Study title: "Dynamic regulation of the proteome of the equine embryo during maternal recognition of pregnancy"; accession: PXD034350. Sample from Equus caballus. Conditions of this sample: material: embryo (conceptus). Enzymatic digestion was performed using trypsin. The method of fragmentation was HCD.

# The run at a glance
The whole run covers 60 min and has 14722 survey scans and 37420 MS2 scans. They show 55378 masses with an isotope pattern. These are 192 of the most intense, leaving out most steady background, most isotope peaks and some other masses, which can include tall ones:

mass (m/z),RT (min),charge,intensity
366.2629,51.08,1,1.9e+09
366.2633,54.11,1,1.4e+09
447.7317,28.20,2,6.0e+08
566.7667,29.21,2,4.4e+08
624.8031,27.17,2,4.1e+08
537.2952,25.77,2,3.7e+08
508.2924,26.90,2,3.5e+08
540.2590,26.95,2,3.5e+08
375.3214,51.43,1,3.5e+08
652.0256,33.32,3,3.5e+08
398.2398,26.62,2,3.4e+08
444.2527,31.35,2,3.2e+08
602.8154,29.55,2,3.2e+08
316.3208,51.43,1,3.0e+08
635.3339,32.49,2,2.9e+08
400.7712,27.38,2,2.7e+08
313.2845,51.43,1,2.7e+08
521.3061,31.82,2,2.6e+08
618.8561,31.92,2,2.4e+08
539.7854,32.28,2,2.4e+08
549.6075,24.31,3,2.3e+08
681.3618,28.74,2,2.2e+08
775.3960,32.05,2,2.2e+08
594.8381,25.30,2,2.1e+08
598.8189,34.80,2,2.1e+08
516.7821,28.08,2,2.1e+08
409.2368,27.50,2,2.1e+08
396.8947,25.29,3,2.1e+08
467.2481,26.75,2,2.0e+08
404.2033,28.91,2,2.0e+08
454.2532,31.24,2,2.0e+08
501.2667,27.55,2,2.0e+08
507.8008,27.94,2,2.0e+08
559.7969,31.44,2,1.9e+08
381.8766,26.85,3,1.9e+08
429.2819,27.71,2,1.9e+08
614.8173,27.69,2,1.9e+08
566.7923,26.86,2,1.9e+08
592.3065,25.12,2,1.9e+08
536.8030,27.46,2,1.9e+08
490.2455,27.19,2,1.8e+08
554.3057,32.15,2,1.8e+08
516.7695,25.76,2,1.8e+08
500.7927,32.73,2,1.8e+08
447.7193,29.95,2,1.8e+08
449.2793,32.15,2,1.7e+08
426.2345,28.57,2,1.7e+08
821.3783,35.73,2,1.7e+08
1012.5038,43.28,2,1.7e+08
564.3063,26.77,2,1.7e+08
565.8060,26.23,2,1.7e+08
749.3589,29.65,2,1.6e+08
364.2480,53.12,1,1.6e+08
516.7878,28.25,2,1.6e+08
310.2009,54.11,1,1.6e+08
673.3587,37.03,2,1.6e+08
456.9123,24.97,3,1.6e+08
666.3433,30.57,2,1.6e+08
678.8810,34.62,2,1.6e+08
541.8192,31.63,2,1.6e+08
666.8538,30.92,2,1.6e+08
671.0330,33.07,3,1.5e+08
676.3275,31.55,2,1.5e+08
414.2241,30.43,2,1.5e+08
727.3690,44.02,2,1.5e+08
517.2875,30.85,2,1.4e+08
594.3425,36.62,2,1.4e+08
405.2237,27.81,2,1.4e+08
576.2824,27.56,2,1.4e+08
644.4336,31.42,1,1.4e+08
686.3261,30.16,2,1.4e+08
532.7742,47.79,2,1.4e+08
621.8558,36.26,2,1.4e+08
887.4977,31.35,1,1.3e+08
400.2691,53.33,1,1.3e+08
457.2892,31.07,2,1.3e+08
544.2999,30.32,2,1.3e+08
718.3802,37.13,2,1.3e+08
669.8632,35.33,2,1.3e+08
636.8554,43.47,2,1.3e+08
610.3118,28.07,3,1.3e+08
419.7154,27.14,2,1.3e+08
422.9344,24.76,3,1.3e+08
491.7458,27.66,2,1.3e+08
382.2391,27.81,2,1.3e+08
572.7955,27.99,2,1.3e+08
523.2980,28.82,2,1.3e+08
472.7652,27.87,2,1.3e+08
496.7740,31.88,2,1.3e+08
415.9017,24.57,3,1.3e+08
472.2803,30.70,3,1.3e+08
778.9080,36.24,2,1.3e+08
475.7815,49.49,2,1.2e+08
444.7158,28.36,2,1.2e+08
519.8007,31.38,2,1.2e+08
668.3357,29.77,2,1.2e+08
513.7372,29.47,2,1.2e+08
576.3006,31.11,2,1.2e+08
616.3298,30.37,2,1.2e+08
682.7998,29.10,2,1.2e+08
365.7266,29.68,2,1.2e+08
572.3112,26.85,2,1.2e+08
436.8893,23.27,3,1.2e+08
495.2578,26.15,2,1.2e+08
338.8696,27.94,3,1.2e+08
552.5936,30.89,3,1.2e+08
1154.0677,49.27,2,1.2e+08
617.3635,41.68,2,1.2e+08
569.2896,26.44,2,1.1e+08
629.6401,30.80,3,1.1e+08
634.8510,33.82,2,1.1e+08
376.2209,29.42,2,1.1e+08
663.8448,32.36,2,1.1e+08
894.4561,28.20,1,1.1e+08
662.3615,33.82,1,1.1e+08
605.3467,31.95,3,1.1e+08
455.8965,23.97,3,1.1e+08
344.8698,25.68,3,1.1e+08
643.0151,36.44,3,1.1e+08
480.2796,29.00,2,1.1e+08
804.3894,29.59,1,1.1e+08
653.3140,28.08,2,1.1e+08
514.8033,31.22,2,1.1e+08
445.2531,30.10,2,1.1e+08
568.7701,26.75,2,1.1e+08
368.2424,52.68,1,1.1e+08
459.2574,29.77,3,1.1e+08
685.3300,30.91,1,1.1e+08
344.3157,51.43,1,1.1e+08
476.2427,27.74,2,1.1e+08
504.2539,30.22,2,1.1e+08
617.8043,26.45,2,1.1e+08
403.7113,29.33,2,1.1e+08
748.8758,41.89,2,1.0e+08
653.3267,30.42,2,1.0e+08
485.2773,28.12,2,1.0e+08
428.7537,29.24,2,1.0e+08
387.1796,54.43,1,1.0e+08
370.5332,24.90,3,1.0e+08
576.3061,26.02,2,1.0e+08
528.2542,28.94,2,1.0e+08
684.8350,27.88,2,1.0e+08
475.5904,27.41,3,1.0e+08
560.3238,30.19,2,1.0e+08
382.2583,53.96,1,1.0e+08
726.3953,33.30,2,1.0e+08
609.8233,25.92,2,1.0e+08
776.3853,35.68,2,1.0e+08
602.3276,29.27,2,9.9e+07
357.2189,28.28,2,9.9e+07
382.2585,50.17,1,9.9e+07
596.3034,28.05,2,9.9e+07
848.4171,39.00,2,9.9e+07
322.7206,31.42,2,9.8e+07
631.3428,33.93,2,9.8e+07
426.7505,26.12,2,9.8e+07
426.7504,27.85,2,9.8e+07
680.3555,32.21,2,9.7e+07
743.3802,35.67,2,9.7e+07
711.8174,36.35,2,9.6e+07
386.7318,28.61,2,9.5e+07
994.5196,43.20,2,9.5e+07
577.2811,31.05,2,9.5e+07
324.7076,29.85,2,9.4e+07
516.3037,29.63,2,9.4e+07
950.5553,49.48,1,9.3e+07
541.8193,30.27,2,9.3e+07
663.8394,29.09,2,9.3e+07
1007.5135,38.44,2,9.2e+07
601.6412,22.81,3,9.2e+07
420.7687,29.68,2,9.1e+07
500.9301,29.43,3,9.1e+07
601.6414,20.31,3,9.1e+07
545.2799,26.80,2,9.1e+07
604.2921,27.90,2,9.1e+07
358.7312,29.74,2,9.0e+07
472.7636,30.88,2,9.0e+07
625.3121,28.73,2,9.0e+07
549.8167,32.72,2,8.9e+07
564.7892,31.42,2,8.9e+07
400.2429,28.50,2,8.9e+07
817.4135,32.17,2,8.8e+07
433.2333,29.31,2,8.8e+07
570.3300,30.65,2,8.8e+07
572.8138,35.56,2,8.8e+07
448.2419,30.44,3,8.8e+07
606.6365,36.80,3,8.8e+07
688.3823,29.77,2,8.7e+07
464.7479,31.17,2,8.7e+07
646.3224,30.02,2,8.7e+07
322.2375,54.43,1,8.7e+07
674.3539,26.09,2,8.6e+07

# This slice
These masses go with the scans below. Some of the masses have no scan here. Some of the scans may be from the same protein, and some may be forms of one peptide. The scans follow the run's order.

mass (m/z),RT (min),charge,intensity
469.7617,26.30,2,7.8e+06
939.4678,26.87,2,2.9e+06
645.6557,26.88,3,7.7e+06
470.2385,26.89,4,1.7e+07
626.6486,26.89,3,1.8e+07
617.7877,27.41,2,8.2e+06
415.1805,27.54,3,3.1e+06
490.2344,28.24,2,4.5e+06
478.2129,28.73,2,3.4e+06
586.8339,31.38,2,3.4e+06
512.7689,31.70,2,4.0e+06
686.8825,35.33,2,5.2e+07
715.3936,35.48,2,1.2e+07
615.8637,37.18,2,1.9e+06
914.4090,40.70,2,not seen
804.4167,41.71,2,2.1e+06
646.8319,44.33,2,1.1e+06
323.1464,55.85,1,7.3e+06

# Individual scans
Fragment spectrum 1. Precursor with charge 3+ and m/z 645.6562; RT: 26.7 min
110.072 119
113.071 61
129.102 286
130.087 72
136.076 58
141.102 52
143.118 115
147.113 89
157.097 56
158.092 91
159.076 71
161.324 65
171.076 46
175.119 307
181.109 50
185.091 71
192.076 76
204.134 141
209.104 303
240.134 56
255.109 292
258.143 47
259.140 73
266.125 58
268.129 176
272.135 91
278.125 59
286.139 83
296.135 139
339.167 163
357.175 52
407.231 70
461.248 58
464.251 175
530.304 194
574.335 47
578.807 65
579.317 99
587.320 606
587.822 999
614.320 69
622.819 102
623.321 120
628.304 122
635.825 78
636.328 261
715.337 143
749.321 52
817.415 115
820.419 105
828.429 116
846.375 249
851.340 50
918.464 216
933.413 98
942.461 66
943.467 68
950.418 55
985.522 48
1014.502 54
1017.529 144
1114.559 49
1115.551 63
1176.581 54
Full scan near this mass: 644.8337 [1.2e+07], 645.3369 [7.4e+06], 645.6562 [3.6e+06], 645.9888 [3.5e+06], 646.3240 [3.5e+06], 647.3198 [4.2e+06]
Top hit: no peptide assigned

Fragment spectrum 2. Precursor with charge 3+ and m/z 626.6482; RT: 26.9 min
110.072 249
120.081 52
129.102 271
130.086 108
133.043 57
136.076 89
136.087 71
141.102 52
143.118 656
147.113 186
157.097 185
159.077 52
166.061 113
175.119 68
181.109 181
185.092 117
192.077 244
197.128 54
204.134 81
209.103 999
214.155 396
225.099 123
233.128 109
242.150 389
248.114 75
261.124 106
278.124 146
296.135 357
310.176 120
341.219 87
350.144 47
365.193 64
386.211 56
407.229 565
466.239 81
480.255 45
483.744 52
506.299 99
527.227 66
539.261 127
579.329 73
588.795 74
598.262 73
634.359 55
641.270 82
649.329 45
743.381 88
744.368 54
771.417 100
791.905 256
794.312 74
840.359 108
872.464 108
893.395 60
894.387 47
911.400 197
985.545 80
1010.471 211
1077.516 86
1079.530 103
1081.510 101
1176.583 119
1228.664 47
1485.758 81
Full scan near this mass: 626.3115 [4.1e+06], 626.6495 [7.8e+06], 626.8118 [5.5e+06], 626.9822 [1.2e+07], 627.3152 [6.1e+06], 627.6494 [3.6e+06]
Top hit: AHSPPC(+57.02)SGVLTHQVPYK (prob. 99%)
Peak annotations: {"Imm-H": 110.072, "y1-H2O": 129.102, "y1-NH3": 130.086, "Imm-C(cam)": 133.043, "Imm-Y": 136.076, "y1": 147.113, "GV internal": 157.097, "a2": 181.109, "SP internal": 185.092, "VP internal": 197.128, "b2": 209.103, "HS internal": 225.099, "PY-CO internal": 233.128, "PY internal": 261.124, "b3-H2O": 278.124, "b3": 296.135, "y2": 310.176, "HQV internal": 365.193, "y6²⁺": 386.211, "y3": 407.229, "THQV internal": 466.239, "LTHQ internal": 480.255, "y4": 506.299, "PPC(+57.02)SGV internal": 598.262, "y5": 634.359, "y13²⁺": 743.381, "y6": 771.417, "y14²⁺": 791.905, "y7": 872.464, "b9": 893.395, "y8": 985.545, "y11": 1228.664, "y13": 1485.758}

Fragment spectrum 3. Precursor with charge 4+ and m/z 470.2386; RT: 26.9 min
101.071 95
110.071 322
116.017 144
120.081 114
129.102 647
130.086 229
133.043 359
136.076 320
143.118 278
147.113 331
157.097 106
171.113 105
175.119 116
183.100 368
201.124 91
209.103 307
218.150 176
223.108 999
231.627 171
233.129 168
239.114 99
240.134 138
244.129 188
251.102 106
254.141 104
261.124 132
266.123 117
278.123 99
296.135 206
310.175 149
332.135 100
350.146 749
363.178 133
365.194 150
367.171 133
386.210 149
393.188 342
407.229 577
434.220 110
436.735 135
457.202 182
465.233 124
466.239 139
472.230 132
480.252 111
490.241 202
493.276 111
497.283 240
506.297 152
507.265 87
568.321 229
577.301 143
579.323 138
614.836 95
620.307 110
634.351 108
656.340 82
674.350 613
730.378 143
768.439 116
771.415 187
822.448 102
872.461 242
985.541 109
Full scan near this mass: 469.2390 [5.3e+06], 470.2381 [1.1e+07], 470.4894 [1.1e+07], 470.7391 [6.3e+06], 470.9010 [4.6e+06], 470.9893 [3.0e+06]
Same neutral mass as scan 2, at another charge and at about the same time. The peaks in common include that scan's y2, y3, y4, y5, y6, y6²⁺, y7 and y8.
Top hit: AHSPPC(+57.02)SGVLTHQVPYK (prob. 99%)
Peak annotations: {"Imm-Q": 101.071, "Imm-H": 110.071, "y1-H2O": 129.102, "y1-NH3": 130.086, "Imm-C(cam)": 133.043, "Imm-Y": 136.076, "y1": 147.113, "b2": 209.103, "SGV internal": 244.129, "b3-H2O": 278.123, "b3": 296.135, "y2": 310.175, "a4": 365.194, "THQ internal": 367.171, "y6²⁺": 386.210, "b4": 393.188, "y3": 407.229, "y7²⁺": 436.735, "THQV internal": 466.239, "b5-H2O": 472.230, "b5": 490.241, "y8²⁺": 493.276, "y4": 506.297, "y11²⁺": 614.836, "y5": 634.351, "y6": 771.415, "y7": 872.461, "y8": 985.541}

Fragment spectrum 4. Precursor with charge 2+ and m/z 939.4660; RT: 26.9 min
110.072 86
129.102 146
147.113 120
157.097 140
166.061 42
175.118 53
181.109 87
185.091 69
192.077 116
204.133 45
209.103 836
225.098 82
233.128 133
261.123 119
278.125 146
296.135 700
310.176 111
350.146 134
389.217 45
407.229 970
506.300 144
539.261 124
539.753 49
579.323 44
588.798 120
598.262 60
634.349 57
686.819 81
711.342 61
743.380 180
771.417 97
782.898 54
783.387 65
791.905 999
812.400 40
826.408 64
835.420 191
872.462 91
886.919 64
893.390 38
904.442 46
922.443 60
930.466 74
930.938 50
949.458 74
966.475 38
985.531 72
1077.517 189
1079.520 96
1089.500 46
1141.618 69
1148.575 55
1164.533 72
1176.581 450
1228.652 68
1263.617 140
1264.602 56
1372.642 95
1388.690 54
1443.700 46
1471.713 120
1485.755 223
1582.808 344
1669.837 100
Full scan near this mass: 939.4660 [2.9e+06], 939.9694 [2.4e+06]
The same neutral mass as scan 2, in a different charge state and at about the same time. The peaks in common include that scan's y3, y4, y5, y6, y7, y13, y13²⁺ and y14²⁺.
Top hit: AHSPPC(+57.02)SGVLTHQVPYK (prob. 99%)
Peak annotations: {"Imm-H": 110.072, "y1-H2O": 129.102, "y1": 147.113, "GV internal": 157.097, "a2": 181.109, "SP internal": 185.091, "b2": 209.103, "HS internal": 225.098, "PY-CO internal": 233.128, "PY internal": 261.123, "b3-H2O": 278.125, "b3": 296.135, "y2": 310.176, "y3-H2O": 389.217, "y3": 407.229, "y4": 506.300, "PPC(+57.02)SGV internal": 598.262, "y5": 634.349, "b13²⁺": 686.819, "y13²⁺": 743.380, "y6": 771.417, "y14-H2O²⁺": 782.898, "y14-NH3²⁺": 783.387, "y14²⁺": 791.905, "y15-H2O²⁺": 826.408, "y15²⁺": 835.420, "y7": 872.462, "b9": 893.390, "prec-H2O²⁺": 930.466, "b13": 1372.642, "y12": 1388.690, "b14": 1471.713, "y13": 1485.755, "y14": 1582.808, "y15": 1669.837}

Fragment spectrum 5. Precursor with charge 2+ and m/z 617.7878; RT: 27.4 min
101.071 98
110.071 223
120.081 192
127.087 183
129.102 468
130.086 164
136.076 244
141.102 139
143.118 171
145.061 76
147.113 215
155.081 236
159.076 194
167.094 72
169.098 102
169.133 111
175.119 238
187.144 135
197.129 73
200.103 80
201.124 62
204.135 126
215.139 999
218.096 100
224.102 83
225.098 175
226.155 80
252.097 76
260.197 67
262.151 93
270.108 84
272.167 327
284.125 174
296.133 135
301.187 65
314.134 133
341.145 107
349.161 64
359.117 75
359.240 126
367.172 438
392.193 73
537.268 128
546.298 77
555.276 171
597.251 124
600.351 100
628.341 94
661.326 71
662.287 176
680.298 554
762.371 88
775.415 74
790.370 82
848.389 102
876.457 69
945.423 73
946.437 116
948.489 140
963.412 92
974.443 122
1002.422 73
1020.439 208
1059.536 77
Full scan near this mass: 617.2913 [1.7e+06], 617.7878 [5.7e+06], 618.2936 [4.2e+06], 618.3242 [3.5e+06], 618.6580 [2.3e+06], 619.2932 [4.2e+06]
Top hit: HSAAPTDPADGPV (prob. 99%)
Peak annotations: {"Imm-H": 110.071, "y2-H2O": 197.129, "y2": 215.139, "b2": 225.098, "DGP internal": 270.108, "DPA internal": 284.125, "b3": 296.133, "PTD internal": 314.134, "PADG internal": 341.145, "b4-H2O": 349.161, "b4": 367.172, "y6-H2O": 537.268, "y6": 555.276, "PTDPAD internal": 597.251, "b7-H2O": 662.287, "b7": 680.298, "b9": 848.389, "b10": 963.412, "b11-H2O": 1002.422, "b11": 1020.439}

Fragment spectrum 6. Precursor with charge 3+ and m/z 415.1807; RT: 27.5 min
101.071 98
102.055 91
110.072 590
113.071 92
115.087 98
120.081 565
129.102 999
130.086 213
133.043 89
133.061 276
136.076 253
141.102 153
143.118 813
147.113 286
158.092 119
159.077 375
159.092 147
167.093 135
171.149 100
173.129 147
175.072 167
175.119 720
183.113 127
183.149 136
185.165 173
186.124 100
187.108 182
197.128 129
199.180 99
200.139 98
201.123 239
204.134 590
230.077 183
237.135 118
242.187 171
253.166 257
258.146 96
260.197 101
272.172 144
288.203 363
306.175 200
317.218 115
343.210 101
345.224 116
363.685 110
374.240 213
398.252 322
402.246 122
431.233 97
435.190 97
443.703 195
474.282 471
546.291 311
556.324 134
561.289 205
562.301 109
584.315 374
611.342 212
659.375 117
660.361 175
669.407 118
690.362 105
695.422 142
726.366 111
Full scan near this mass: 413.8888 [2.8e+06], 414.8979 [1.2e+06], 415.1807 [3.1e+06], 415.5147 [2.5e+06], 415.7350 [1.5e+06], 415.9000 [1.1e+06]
Top hit: DQNC(+57.02)DHWIR (prob. 99%)
Peak annotations: {"Imm-Q": 101.071, "Imm-H": 110.072, "Imm-C(cam)": 133.043, "y1-NH3": 158.092, "Imm-W": 159.092, "y1": 175.119, "y2": 288.203, "y4²⁺": 306.175, "y5²⁺": 363.685, "y6-NH3²⁺": 435.190, "y6²⁺": 443.703, "y3": 474.282, "y4": 611.342, "y5": 726.366}

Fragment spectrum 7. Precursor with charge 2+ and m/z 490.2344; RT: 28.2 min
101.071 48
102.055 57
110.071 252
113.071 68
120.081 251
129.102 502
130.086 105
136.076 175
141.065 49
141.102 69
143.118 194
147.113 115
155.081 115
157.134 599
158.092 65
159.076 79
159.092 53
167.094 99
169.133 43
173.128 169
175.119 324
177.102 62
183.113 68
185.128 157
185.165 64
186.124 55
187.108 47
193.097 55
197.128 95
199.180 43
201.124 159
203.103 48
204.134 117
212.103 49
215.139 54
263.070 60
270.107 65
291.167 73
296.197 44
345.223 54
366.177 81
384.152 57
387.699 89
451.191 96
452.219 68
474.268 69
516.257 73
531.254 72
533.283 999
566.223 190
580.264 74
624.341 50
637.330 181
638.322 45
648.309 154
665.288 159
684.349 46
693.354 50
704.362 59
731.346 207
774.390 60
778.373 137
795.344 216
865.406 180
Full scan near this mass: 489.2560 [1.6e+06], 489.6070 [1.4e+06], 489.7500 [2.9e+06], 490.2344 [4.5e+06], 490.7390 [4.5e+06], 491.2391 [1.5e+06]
Top hit: AIM(+15.99)DPNFR (prob. 95%)
Peak annotations: {"Imm-F": 120.081, "a2": 157.134, "y1-NH3": 158.092, "y1": 175.119, "b2": 185.128, "y4-NH3": 516.257, "y4": 533.283, "y5": 648.309, "y6-CH4SO": 731.346, "y6": 795.344}

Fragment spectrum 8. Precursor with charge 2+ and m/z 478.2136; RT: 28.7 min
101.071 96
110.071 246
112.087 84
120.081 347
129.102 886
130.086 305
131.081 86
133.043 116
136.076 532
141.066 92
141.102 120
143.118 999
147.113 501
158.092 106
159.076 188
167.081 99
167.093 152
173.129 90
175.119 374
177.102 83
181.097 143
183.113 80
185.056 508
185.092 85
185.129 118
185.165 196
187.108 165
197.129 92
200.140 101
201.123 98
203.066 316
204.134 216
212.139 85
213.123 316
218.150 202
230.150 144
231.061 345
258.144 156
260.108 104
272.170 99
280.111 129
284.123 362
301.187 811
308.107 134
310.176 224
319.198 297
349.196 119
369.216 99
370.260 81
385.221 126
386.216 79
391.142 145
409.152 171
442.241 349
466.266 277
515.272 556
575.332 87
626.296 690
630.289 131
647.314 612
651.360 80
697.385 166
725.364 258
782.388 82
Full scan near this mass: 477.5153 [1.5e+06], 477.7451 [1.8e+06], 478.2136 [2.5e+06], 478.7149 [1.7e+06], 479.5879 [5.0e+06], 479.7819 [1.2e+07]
Top hit: DDVC(+57.02)FTAK (prob. 99%)
Peak annotations: {"Imm-F": 120.081, "y1-H2O": 129.102, "y1-NH3": 130.086, "Imm-C(cam)": 133.043, "y1": 147.113, "y2-H2O": 200.140, "y2-NH3": 201.123, "a2": 203.066, "y2": 218.150, "b2": 231.061, "y3-H2O": 301.187, "y3": 319.198, "C(+57.02)FT-H2O internal": 391.142, "C(+57.02)FT internal": 409.152, "y4": 466.266, "y5": 626.296, "y6": 725.364}

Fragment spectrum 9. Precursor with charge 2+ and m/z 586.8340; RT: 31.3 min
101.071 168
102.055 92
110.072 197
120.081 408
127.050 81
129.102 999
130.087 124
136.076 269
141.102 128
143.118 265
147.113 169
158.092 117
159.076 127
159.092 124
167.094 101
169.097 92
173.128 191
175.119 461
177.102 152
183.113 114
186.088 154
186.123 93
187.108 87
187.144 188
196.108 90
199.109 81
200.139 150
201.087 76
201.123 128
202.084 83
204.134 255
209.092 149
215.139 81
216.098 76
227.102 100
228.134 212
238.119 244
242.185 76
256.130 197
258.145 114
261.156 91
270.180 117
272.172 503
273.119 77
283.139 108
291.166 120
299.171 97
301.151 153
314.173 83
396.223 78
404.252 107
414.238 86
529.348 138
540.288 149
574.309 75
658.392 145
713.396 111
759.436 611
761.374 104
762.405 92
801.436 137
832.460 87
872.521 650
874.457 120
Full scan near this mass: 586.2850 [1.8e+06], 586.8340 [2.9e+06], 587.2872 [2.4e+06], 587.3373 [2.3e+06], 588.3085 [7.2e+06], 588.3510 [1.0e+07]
Top hit: D(+57.02)KLTELQLR (prob. 40%) / DK(+57.02)LTELQLR (prob. 15%) / (+57.02)-DKLTELQLR (prob. 15%) / something else (prob. 30%)
The fragments leave the site open.
Peak annotations (top candidate): {"Imm-Q": 101.071, "Imm-E": 102.055, "y1-NH3": 158.092, "y1": 175.119, "b4²⁺": 258.145, "b2-H2O": 283.139, "b2": 301.151, "b3-H2O": 396.223, "b3": 414.238, "y4": 529.348, "y5": 658.392, "y6": 759.436, "y7": 872.521}

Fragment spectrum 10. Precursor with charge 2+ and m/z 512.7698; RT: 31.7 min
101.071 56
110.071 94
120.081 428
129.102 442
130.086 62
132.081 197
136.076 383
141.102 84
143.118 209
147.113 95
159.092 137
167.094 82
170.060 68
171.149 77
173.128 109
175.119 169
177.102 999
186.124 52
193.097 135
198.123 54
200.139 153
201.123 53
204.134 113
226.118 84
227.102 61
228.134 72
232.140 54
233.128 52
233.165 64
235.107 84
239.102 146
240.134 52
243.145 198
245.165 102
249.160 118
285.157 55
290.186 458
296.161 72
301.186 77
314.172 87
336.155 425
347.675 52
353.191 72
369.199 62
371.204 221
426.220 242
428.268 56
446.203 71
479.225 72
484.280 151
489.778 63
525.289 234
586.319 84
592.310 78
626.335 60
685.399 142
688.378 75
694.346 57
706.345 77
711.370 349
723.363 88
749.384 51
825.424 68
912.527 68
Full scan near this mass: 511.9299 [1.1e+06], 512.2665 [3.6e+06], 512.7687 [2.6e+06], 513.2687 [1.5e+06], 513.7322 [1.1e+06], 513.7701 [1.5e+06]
Top hit: unidentified

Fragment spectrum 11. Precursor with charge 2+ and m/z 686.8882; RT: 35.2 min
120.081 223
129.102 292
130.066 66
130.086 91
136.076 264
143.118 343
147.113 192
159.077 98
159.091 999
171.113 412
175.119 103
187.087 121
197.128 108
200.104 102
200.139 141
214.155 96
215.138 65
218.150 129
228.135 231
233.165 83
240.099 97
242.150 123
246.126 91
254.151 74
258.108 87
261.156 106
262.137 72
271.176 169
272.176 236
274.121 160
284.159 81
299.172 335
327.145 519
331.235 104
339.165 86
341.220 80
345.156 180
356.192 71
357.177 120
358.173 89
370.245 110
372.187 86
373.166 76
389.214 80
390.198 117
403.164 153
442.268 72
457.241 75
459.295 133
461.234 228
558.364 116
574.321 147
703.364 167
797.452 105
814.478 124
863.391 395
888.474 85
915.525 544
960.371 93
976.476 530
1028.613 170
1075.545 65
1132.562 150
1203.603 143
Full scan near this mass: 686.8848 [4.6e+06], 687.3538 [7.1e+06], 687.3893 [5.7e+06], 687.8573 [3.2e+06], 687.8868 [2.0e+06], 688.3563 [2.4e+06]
Top hit: ASWITQQVQLAK (prob. 90%)
Peak annotations: {"y1-H2O": 129.102, "y1-NH3": 130.086, "y1": 147.113, "b2": 159.077, "Imm-W": 159.091, "y2-H2O": 200.139, "y2": 218.150, "b3-H2O": 327.145, "y3": 331.235, "VQL internal": 341.220, "b3": 345.156, "QQV internal": 356.192, "TQQ internal": 358.173, "y4-NH3": 442.268, "TQQV internal": 457.241, "y4": 459.295, "y5": 558.364, "y7-NH3": 797.452, "y7": 814.478, "y8": 915.525, "y9": 1028.613}
Likely co-fragmented peptide: VAAGVLC(+57.02)ELAQDK, 2+, precursor 687.36. Ions: b2 171.113, b3 242.150, b4 299.172, y3 390.198, y4 461.234, y5 574.321, y6 703.364, y7 863.391, y8 976.476, y9 1075.545, y10 1132.562, y11 1203.603

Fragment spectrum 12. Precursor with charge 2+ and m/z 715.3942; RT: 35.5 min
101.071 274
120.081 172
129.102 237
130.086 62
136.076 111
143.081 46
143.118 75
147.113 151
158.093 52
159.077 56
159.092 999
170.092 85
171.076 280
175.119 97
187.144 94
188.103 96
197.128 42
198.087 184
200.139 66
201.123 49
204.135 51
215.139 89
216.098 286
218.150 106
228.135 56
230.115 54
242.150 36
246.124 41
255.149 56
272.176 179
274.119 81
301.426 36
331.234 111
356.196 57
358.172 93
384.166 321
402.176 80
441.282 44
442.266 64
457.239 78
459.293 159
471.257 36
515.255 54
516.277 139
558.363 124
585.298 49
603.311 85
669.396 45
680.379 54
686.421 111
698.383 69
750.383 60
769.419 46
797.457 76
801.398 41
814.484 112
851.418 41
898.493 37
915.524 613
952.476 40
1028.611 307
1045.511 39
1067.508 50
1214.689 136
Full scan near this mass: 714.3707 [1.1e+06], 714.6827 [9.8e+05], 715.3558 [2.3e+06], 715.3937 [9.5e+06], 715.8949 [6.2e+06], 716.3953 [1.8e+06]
Against scan 11, this peptide measures about 57.01 Da heavier. Shared peaks include scan 11's y1, y2, y3, y4, y5, y7, y8 and y9. Shifted by that mass: scan 11's b3 to 402.176.
Top hit: (+57.02)-ASWITQQVQLAK (prob. 70%) / something else (prob. 30%)
Peak annotations: {"a1": 101.071, "y1-H2O": 129.102, "y1-NH3": 130.086, "y1": 147.113, "Imm-W": 159.092, "IT-CO internal": 187.144, "a2": 188.103, "IT-H2O internal": 197.128, "b2-H2O": 198.087, "y2-H2O": 200.139, "y2-NH3": 201.123, "IT internal": 215.139, "b2": 216.098, "y2": 218.150, "QV internal": 228.135, "TQ internal": 230.115, "QL internal": 242.150, "SW-CO internal": 246.124, "SW internal": 274.119, "y3": 331.234, "QQV internal": 356.196, "TQQ internal": 358.172, "b3-H2O": 384.166, "b3": 402.176, "y4-H2O": 441.282, "y4-NH3": 442.266, "TQQV internal": 457.239, "y4": 459.293, "ITQQ internal": 471.257, "y5": 558.363, "y6-NH3": 669.396, "y6": 686.421, "y7-NH3": 797.457, "y7": 814.484, "y8-NH3": 898.493, "y8": 915.524, "y9": 1028.611, "y10": 1214.689}

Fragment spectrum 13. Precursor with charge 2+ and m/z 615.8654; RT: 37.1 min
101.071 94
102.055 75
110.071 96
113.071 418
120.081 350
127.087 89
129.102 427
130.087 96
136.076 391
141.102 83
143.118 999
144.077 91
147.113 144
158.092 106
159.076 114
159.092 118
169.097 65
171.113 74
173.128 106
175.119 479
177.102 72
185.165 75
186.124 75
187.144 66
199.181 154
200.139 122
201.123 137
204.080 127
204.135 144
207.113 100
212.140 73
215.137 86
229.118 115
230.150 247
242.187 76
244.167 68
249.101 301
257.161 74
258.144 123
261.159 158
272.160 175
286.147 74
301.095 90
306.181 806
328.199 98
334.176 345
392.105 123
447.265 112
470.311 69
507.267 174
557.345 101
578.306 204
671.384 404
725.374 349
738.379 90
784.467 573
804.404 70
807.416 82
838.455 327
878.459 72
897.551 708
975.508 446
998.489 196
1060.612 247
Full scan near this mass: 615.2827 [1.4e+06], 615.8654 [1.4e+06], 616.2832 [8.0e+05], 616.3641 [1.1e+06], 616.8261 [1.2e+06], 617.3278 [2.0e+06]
Top hit: (+57.02)-LYLINSPVVR (prob. 85%) / something else (prob. 15%)
Peak annotations: {"Imm-Y": 136.076, "a1": 143.118, "y1-NH3": 158.092, "b1": 171.113, "y1": 175.119, "y2-NH3": 257.161, "a2": 306.181, "b2": 334.176, "b3": 447.265, "y4": 470.311, "y5": 557.345, "y6": 671.384, "y7": 784.467, "y8": 897.551, "y9": 1060.612}

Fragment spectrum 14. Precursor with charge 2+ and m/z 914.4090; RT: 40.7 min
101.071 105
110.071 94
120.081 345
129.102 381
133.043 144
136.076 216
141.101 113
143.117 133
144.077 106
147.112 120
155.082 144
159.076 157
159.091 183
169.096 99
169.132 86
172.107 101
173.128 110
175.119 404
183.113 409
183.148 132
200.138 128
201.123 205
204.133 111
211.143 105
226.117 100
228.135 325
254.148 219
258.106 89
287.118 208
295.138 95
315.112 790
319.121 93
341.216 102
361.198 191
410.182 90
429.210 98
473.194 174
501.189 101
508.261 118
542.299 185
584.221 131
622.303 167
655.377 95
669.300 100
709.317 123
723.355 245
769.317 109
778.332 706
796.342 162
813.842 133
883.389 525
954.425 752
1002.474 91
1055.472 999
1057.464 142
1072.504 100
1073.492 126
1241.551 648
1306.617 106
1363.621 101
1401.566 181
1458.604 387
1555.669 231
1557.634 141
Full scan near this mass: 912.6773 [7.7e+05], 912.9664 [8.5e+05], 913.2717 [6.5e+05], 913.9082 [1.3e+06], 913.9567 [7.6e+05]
Top hit: LSAPGC(+57.02)WTAC(+57.02)TNFWR as its M+1 isotope (prob. 99%)
Peak annotations: {"Imm-F": 120.081, "Imm-C(cam)": 133.043, "AP-CO internal": 141.101, "PG internal": 155.082, "SA internal": 159.076, "Imm-W": 159.091, "AP internal": 169.096, "a2": 173.128, "y1": 175.119, "b2-H2O": 183.113, "b2": 201.123, "APG internal": 226.117, "b3-H2O": 254.148, "PGC(+57.02) internal": 315.112, "y2": 361.198, "PGC(+57.02)W internal": 501.189, "y3": 508.261, "y4": 622.303, "y5": 723.355, "y12-H2O²⁺": 769.317, "y12²⁺": 778.332, "y13²⁺": 813.842, "y6": 883.389, "y7": 954.425, "y8": 1055.472, "y9": 1241.551, "y10": 1401.566, "y11": 1458.604, "y12": 1555.669}

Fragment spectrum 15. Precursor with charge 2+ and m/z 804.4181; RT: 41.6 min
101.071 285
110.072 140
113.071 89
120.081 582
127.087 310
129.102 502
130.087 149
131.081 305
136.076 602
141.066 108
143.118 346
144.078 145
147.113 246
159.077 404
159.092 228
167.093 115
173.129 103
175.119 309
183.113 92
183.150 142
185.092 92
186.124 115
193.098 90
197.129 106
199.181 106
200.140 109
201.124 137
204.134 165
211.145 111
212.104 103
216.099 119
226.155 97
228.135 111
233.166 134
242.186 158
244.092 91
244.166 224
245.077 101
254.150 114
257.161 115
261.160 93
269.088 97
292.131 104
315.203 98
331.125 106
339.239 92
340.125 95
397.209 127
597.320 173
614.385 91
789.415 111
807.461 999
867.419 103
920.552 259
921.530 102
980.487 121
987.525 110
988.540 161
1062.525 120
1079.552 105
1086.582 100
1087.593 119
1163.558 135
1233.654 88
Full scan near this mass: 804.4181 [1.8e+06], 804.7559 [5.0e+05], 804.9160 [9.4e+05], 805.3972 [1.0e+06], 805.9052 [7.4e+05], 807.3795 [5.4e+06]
Top hit: SAGDEDLLPLSLSYK (prob. 90%)
Peak annotations: {"y1-H2O": 129.102, "y1-NH3": 130.087, "a2": 131.081, "Imm-Y": 136.076, "b2-H2O": 141.066, "y1": 147.113, "b2": 159.077, "b3": 216.099, "AGD internal": 244.092, "b4": 331.125, "y3": 397.209, "y5": 597.320, "y7": 807.461, "y8": 920.552}

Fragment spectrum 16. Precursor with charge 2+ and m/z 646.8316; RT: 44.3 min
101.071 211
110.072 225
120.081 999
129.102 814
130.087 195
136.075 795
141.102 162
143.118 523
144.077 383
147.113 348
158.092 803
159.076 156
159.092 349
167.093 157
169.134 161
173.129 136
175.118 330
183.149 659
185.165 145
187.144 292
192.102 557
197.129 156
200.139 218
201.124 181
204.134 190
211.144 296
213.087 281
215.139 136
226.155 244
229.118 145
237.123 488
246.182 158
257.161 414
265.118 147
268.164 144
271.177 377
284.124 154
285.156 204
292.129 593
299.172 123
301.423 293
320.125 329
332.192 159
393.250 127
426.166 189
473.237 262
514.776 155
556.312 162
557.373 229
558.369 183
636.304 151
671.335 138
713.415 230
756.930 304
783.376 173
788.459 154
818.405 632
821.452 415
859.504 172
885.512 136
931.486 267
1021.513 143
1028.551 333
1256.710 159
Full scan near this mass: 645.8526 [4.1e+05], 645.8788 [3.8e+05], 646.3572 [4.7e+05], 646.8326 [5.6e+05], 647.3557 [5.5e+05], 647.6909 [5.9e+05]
Top hit: YTPLFDYFVK (prob. 99%)
Peak annotations: {"Imm-F": 120.081, "y1-H2O": 129.102, "y1-NH3": 130.087, "Imm-Y": 136.075, "y1": 147.113, "a2": 237.123, "y2": 246.182, "b2": 265.118, "y3": 393.250, "FDY internal": 426.166, "PLFD internal": 473.237, "y8²⁺": 514.776, "y4": 556.312, "PLFDY internal": 636.304, "y5": 671.335, "PLFDYF internal": 783.376, "y6": 818.405, "y7": 931.486, "y8": 1028.551}

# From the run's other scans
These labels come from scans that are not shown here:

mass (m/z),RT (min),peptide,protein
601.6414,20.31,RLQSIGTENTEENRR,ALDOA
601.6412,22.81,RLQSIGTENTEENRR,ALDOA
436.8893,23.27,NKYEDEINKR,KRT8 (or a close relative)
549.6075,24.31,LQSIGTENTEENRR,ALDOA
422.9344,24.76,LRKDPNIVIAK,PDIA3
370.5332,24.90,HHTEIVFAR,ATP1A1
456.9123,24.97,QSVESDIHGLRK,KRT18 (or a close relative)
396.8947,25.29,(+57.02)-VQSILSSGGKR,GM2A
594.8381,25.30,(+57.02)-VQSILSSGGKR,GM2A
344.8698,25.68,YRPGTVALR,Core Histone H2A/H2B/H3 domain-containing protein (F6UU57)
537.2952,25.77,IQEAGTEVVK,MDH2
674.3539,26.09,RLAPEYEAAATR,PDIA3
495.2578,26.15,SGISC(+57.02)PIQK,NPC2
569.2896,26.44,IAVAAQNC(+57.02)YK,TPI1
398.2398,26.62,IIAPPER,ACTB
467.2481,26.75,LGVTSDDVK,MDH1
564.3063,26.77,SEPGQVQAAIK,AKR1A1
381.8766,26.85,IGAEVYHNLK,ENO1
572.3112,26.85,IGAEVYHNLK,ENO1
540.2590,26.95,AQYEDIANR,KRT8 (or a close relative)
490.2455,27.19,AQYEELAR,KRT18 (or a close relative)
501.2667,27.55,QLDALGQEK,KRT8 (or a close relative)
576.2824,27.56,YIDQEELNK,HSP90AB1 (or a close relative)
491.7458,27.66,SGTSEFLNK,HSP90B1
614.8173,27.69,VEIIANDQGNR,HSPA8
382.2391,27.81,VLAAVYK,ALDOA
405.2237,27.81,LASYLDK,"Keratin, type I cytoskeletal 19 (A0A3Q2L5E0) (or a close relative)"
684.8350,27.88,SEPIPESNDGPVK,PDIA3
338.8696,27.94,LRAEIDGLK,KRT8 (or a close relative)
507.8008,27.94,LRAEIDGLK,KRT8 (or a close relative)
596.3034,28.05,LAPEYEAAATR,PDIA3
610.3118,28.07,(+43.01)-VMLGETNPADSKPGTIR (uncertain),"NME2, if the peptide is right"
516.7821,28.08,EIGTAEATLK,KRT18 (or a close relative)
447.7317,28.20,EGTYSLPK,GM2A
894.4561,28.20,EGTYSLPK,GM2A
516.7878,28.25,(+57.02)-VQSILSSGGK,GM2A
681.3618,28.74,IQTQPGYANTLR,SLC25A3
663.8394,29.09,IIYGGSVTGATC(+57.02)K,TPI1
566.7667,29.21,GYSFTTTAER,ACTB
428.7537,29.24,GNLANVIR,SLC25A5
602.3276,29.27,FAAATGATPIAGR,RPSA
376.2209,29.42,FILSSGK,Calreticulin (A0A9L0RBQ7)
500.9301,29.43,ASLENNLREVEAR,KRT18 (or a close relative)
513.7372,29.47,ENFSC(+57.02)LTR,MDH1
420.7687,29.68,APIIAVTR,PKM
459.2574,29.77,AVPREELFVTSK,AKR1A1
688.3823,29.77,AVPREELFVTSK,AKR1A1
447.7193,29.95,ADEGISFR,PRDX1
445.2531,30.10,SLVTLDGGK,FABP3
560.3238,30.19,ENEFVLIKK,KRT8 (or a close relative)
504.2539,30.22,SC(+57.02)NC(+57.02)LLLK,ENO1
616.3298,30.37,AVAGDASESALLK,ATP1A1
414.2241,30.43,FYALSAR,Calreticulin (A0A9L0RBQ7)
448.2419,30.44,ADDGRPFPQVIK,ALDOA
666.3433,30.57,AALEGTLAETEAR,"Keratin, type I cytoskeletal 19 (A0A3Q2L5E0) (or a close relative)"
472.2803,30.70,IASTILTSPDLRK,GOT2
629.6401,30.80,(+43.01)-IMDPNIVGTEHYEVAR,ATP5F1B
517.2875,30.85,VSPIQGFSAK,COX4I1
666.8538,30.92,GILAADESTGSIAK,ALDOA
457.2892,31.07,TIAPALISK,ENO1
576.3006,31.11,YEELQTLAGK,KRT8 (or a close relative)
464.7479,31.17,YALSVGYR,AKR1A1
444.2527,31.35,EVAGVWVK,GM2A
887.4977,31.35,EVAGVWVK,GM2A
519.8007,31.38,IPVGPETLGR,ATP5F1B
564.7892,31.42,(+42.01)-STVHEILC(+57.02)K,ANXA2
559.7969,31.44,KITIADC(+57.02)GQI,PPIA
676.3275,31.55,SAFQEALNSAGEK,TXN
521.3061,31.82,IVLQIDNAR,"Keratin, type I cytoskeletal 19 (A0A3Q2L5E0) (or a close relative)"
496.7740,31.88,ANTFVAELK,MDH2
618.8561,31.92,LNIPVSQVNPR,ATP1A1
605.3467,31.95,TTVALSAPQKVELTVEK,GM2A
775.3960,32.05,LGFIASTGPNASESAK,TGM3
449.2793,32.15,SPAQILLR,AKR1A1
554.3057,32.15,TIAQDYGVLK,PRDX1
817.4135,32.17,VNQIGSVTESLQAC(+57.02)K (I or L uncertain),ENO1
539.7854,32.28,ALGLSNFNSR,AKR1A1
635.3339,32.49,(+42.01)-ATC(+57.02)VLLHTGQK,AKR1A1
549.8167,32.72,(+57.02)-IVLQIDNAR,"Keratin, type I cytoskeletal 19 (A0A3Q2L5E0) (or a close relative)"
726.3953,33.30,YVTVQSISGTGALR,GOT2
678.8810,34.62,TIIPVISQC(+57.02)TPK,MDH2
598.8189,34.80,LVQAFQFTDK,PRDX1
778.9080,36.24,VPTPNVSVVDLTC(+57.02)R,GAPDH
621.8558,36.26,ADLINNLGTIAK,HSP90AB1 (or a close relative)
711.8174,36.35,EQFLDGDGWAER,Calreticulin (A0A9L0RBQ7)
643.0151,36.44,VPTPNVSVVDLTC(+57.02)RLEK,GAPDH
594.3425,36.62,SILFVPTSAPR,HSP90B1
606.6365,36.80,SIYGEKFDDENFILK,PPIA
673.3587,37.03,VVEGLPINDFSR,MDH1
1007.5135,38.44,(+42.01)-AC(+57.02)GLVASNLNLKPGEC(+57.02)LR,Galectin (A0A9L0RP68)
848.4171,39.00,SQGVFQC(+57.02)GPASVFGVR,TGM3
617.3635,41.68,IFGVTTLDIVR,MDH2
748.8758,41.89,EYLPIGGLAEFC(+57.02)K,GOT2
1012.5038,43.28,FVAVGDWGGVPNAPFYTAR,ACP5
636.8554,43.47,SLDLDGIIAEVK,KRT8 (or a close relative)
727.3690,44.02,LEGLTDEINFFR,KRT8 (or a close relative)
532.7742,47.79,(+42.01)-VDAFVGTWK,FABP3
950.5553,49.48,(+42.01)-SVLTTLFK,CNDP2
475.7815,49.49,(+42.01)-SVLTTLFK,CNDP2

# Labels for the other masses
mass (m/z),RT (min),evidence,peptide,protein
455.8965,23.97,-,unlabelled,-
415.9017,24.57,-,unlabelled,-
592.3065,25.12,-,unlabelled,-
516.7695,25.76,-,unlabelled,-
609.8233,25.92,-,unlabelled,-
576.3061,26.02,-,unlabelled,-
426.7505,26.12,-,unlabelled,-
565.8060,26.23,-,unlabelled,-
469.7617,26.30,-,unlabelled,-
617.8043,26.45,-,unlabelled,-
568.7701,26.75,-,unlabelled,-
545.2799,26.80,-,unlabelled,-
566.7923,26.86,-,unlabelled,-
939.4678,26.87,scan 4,AHSPPC(+57.02)SGVLTHQVPYK,CTBS
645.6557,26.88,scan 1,unlabelled,-
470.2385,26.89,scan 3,AHSPPC(+57.02)SGVLTHQVPYK,CTBS
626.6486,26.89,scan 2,AHSPPC(+57.02)SGVLTHQVPYK,CTBS
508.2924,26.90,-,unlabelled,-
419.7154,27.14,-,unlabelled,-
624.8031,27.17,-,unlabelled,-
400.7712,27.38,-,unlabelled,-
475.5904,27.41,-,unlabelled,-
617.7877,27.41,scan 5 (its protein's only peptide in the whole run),HSAAPTDPADGPV,PLP2 (rests on one peptide)
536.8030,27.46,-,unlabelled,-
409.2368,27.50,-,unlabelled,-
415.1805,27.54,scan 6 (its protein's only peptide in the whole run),DQNC(+57.02)DHWIR,LCN2 (rests on one peptide)
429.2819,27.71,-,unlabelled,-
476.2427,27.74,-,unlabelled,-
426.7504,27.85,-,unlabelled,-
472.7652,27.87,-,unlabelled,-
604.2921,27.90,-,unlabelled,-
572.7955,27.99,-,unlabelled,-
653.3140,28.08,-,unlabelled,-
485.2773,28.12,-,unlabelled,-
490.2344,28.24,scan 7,AIM(+15.99)DPNFR,CTBS
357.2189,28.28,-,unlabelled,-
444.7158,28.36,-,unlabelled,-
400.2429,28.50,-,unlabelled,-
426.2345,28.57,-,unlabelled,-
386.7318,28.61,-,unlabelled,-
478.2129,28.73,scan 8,DDVC(+57.02)FTAK,CTBS
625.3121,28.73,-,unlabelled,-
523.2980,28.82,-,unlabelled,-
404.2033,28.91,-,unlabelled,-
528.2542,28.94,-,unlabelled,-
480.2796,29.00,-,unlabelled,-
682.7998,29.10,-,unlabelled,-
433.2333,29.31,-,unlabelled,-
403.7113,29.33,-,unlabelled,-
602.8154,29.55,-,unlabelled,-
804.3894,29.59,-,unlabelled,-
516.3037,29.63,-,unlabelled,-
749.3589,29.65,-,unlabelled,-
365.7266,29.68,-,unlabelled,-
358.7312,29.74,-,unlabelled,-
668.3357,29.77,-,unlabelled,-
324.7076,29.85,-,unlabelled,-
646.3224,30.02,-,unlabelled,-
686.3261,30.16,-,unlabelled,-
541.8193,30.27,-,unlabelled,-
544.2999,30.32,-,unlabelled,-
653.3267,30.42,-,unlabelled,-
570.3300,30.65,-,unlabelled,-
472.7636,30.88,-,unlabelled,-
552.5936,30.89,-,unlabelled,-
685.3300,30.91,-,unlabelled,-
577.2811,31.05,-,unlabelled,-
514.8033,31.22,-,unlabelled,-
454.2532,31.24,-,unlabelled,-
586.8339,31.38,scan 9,D(+57.02)KLTELQLR (only a guess),"TMED4, if the peptide is right"
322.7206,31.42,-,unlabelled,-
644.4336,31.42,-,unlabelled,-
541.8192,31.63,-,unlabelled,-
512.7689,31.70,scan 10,unlabelled,-
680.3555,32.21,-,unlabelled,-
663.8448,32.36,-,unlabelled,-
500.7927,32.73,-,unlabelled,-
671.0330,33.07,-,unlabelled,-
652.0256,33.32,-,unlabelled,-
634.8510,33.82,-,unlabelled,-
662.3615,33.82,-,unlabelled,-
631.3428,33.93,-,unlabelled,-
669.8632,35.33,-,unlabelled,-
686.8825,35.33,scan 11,ASWITQQVQLAK,CTBS
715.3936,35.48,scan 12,(+57.02)-ASWITQQVQLAK (uncertain),"CTBS, if the peptide is right"
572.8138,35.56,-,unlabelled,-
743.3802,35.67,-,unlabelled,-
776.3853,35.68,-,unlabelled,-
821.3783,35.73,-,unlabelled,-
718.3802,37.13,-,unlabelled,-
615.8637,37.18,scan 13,(+57.02)-LYLINSPVVR,IARS1
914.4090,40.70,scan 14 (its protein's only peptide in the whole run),LSAPGC(+57.02)WTAC(+57.02)TNFWR as its M+1 isotope,PLP2 (rests on one peptide)
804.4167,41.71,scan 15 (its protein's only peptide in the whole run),SAGDEDLLPLSLSYK,MVD (rests on one peptide)
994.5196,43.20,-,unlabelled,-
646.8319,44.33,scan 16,YTPLFDYFVK,IARS1
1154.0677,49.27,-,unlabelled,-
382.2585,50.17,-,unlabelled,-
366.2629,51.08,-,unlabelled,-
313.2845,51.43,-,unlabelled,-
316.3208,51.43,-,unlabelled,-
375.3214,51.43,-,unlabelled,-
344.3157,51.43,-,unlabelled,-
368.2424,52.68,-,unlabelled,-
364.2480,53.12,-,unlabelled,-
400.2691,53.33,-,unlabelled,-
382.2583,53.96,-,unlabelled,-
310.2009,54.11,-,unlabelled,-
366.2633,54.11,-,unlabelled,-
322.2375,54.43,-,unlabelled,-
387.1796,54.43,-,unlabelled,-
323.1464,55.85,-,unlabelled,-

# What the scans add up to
- Scans 2, 3, 4, 7, 8 and 11: 4 peptides of Di-N-acetylchitobiase (CTBS, F6TSN2). These scans cover residues 111-130 and 264-288 of its 378 residues. Scan 12 may belong here too.
- Scans 5 and 14: 2 peptides of Proteolipid protein 2 (PLP2, F7CCX4). These scans cover residues 79-93 and 212-224 of its 224 residues.
- Scans 13 and 16: 2 peptides of Isoleucine--tRNA ligase, cytoplasmic (IARS1, A0A5F5PJ23). These scans cover residues 482-491 and 818-827 of its 1455 residues.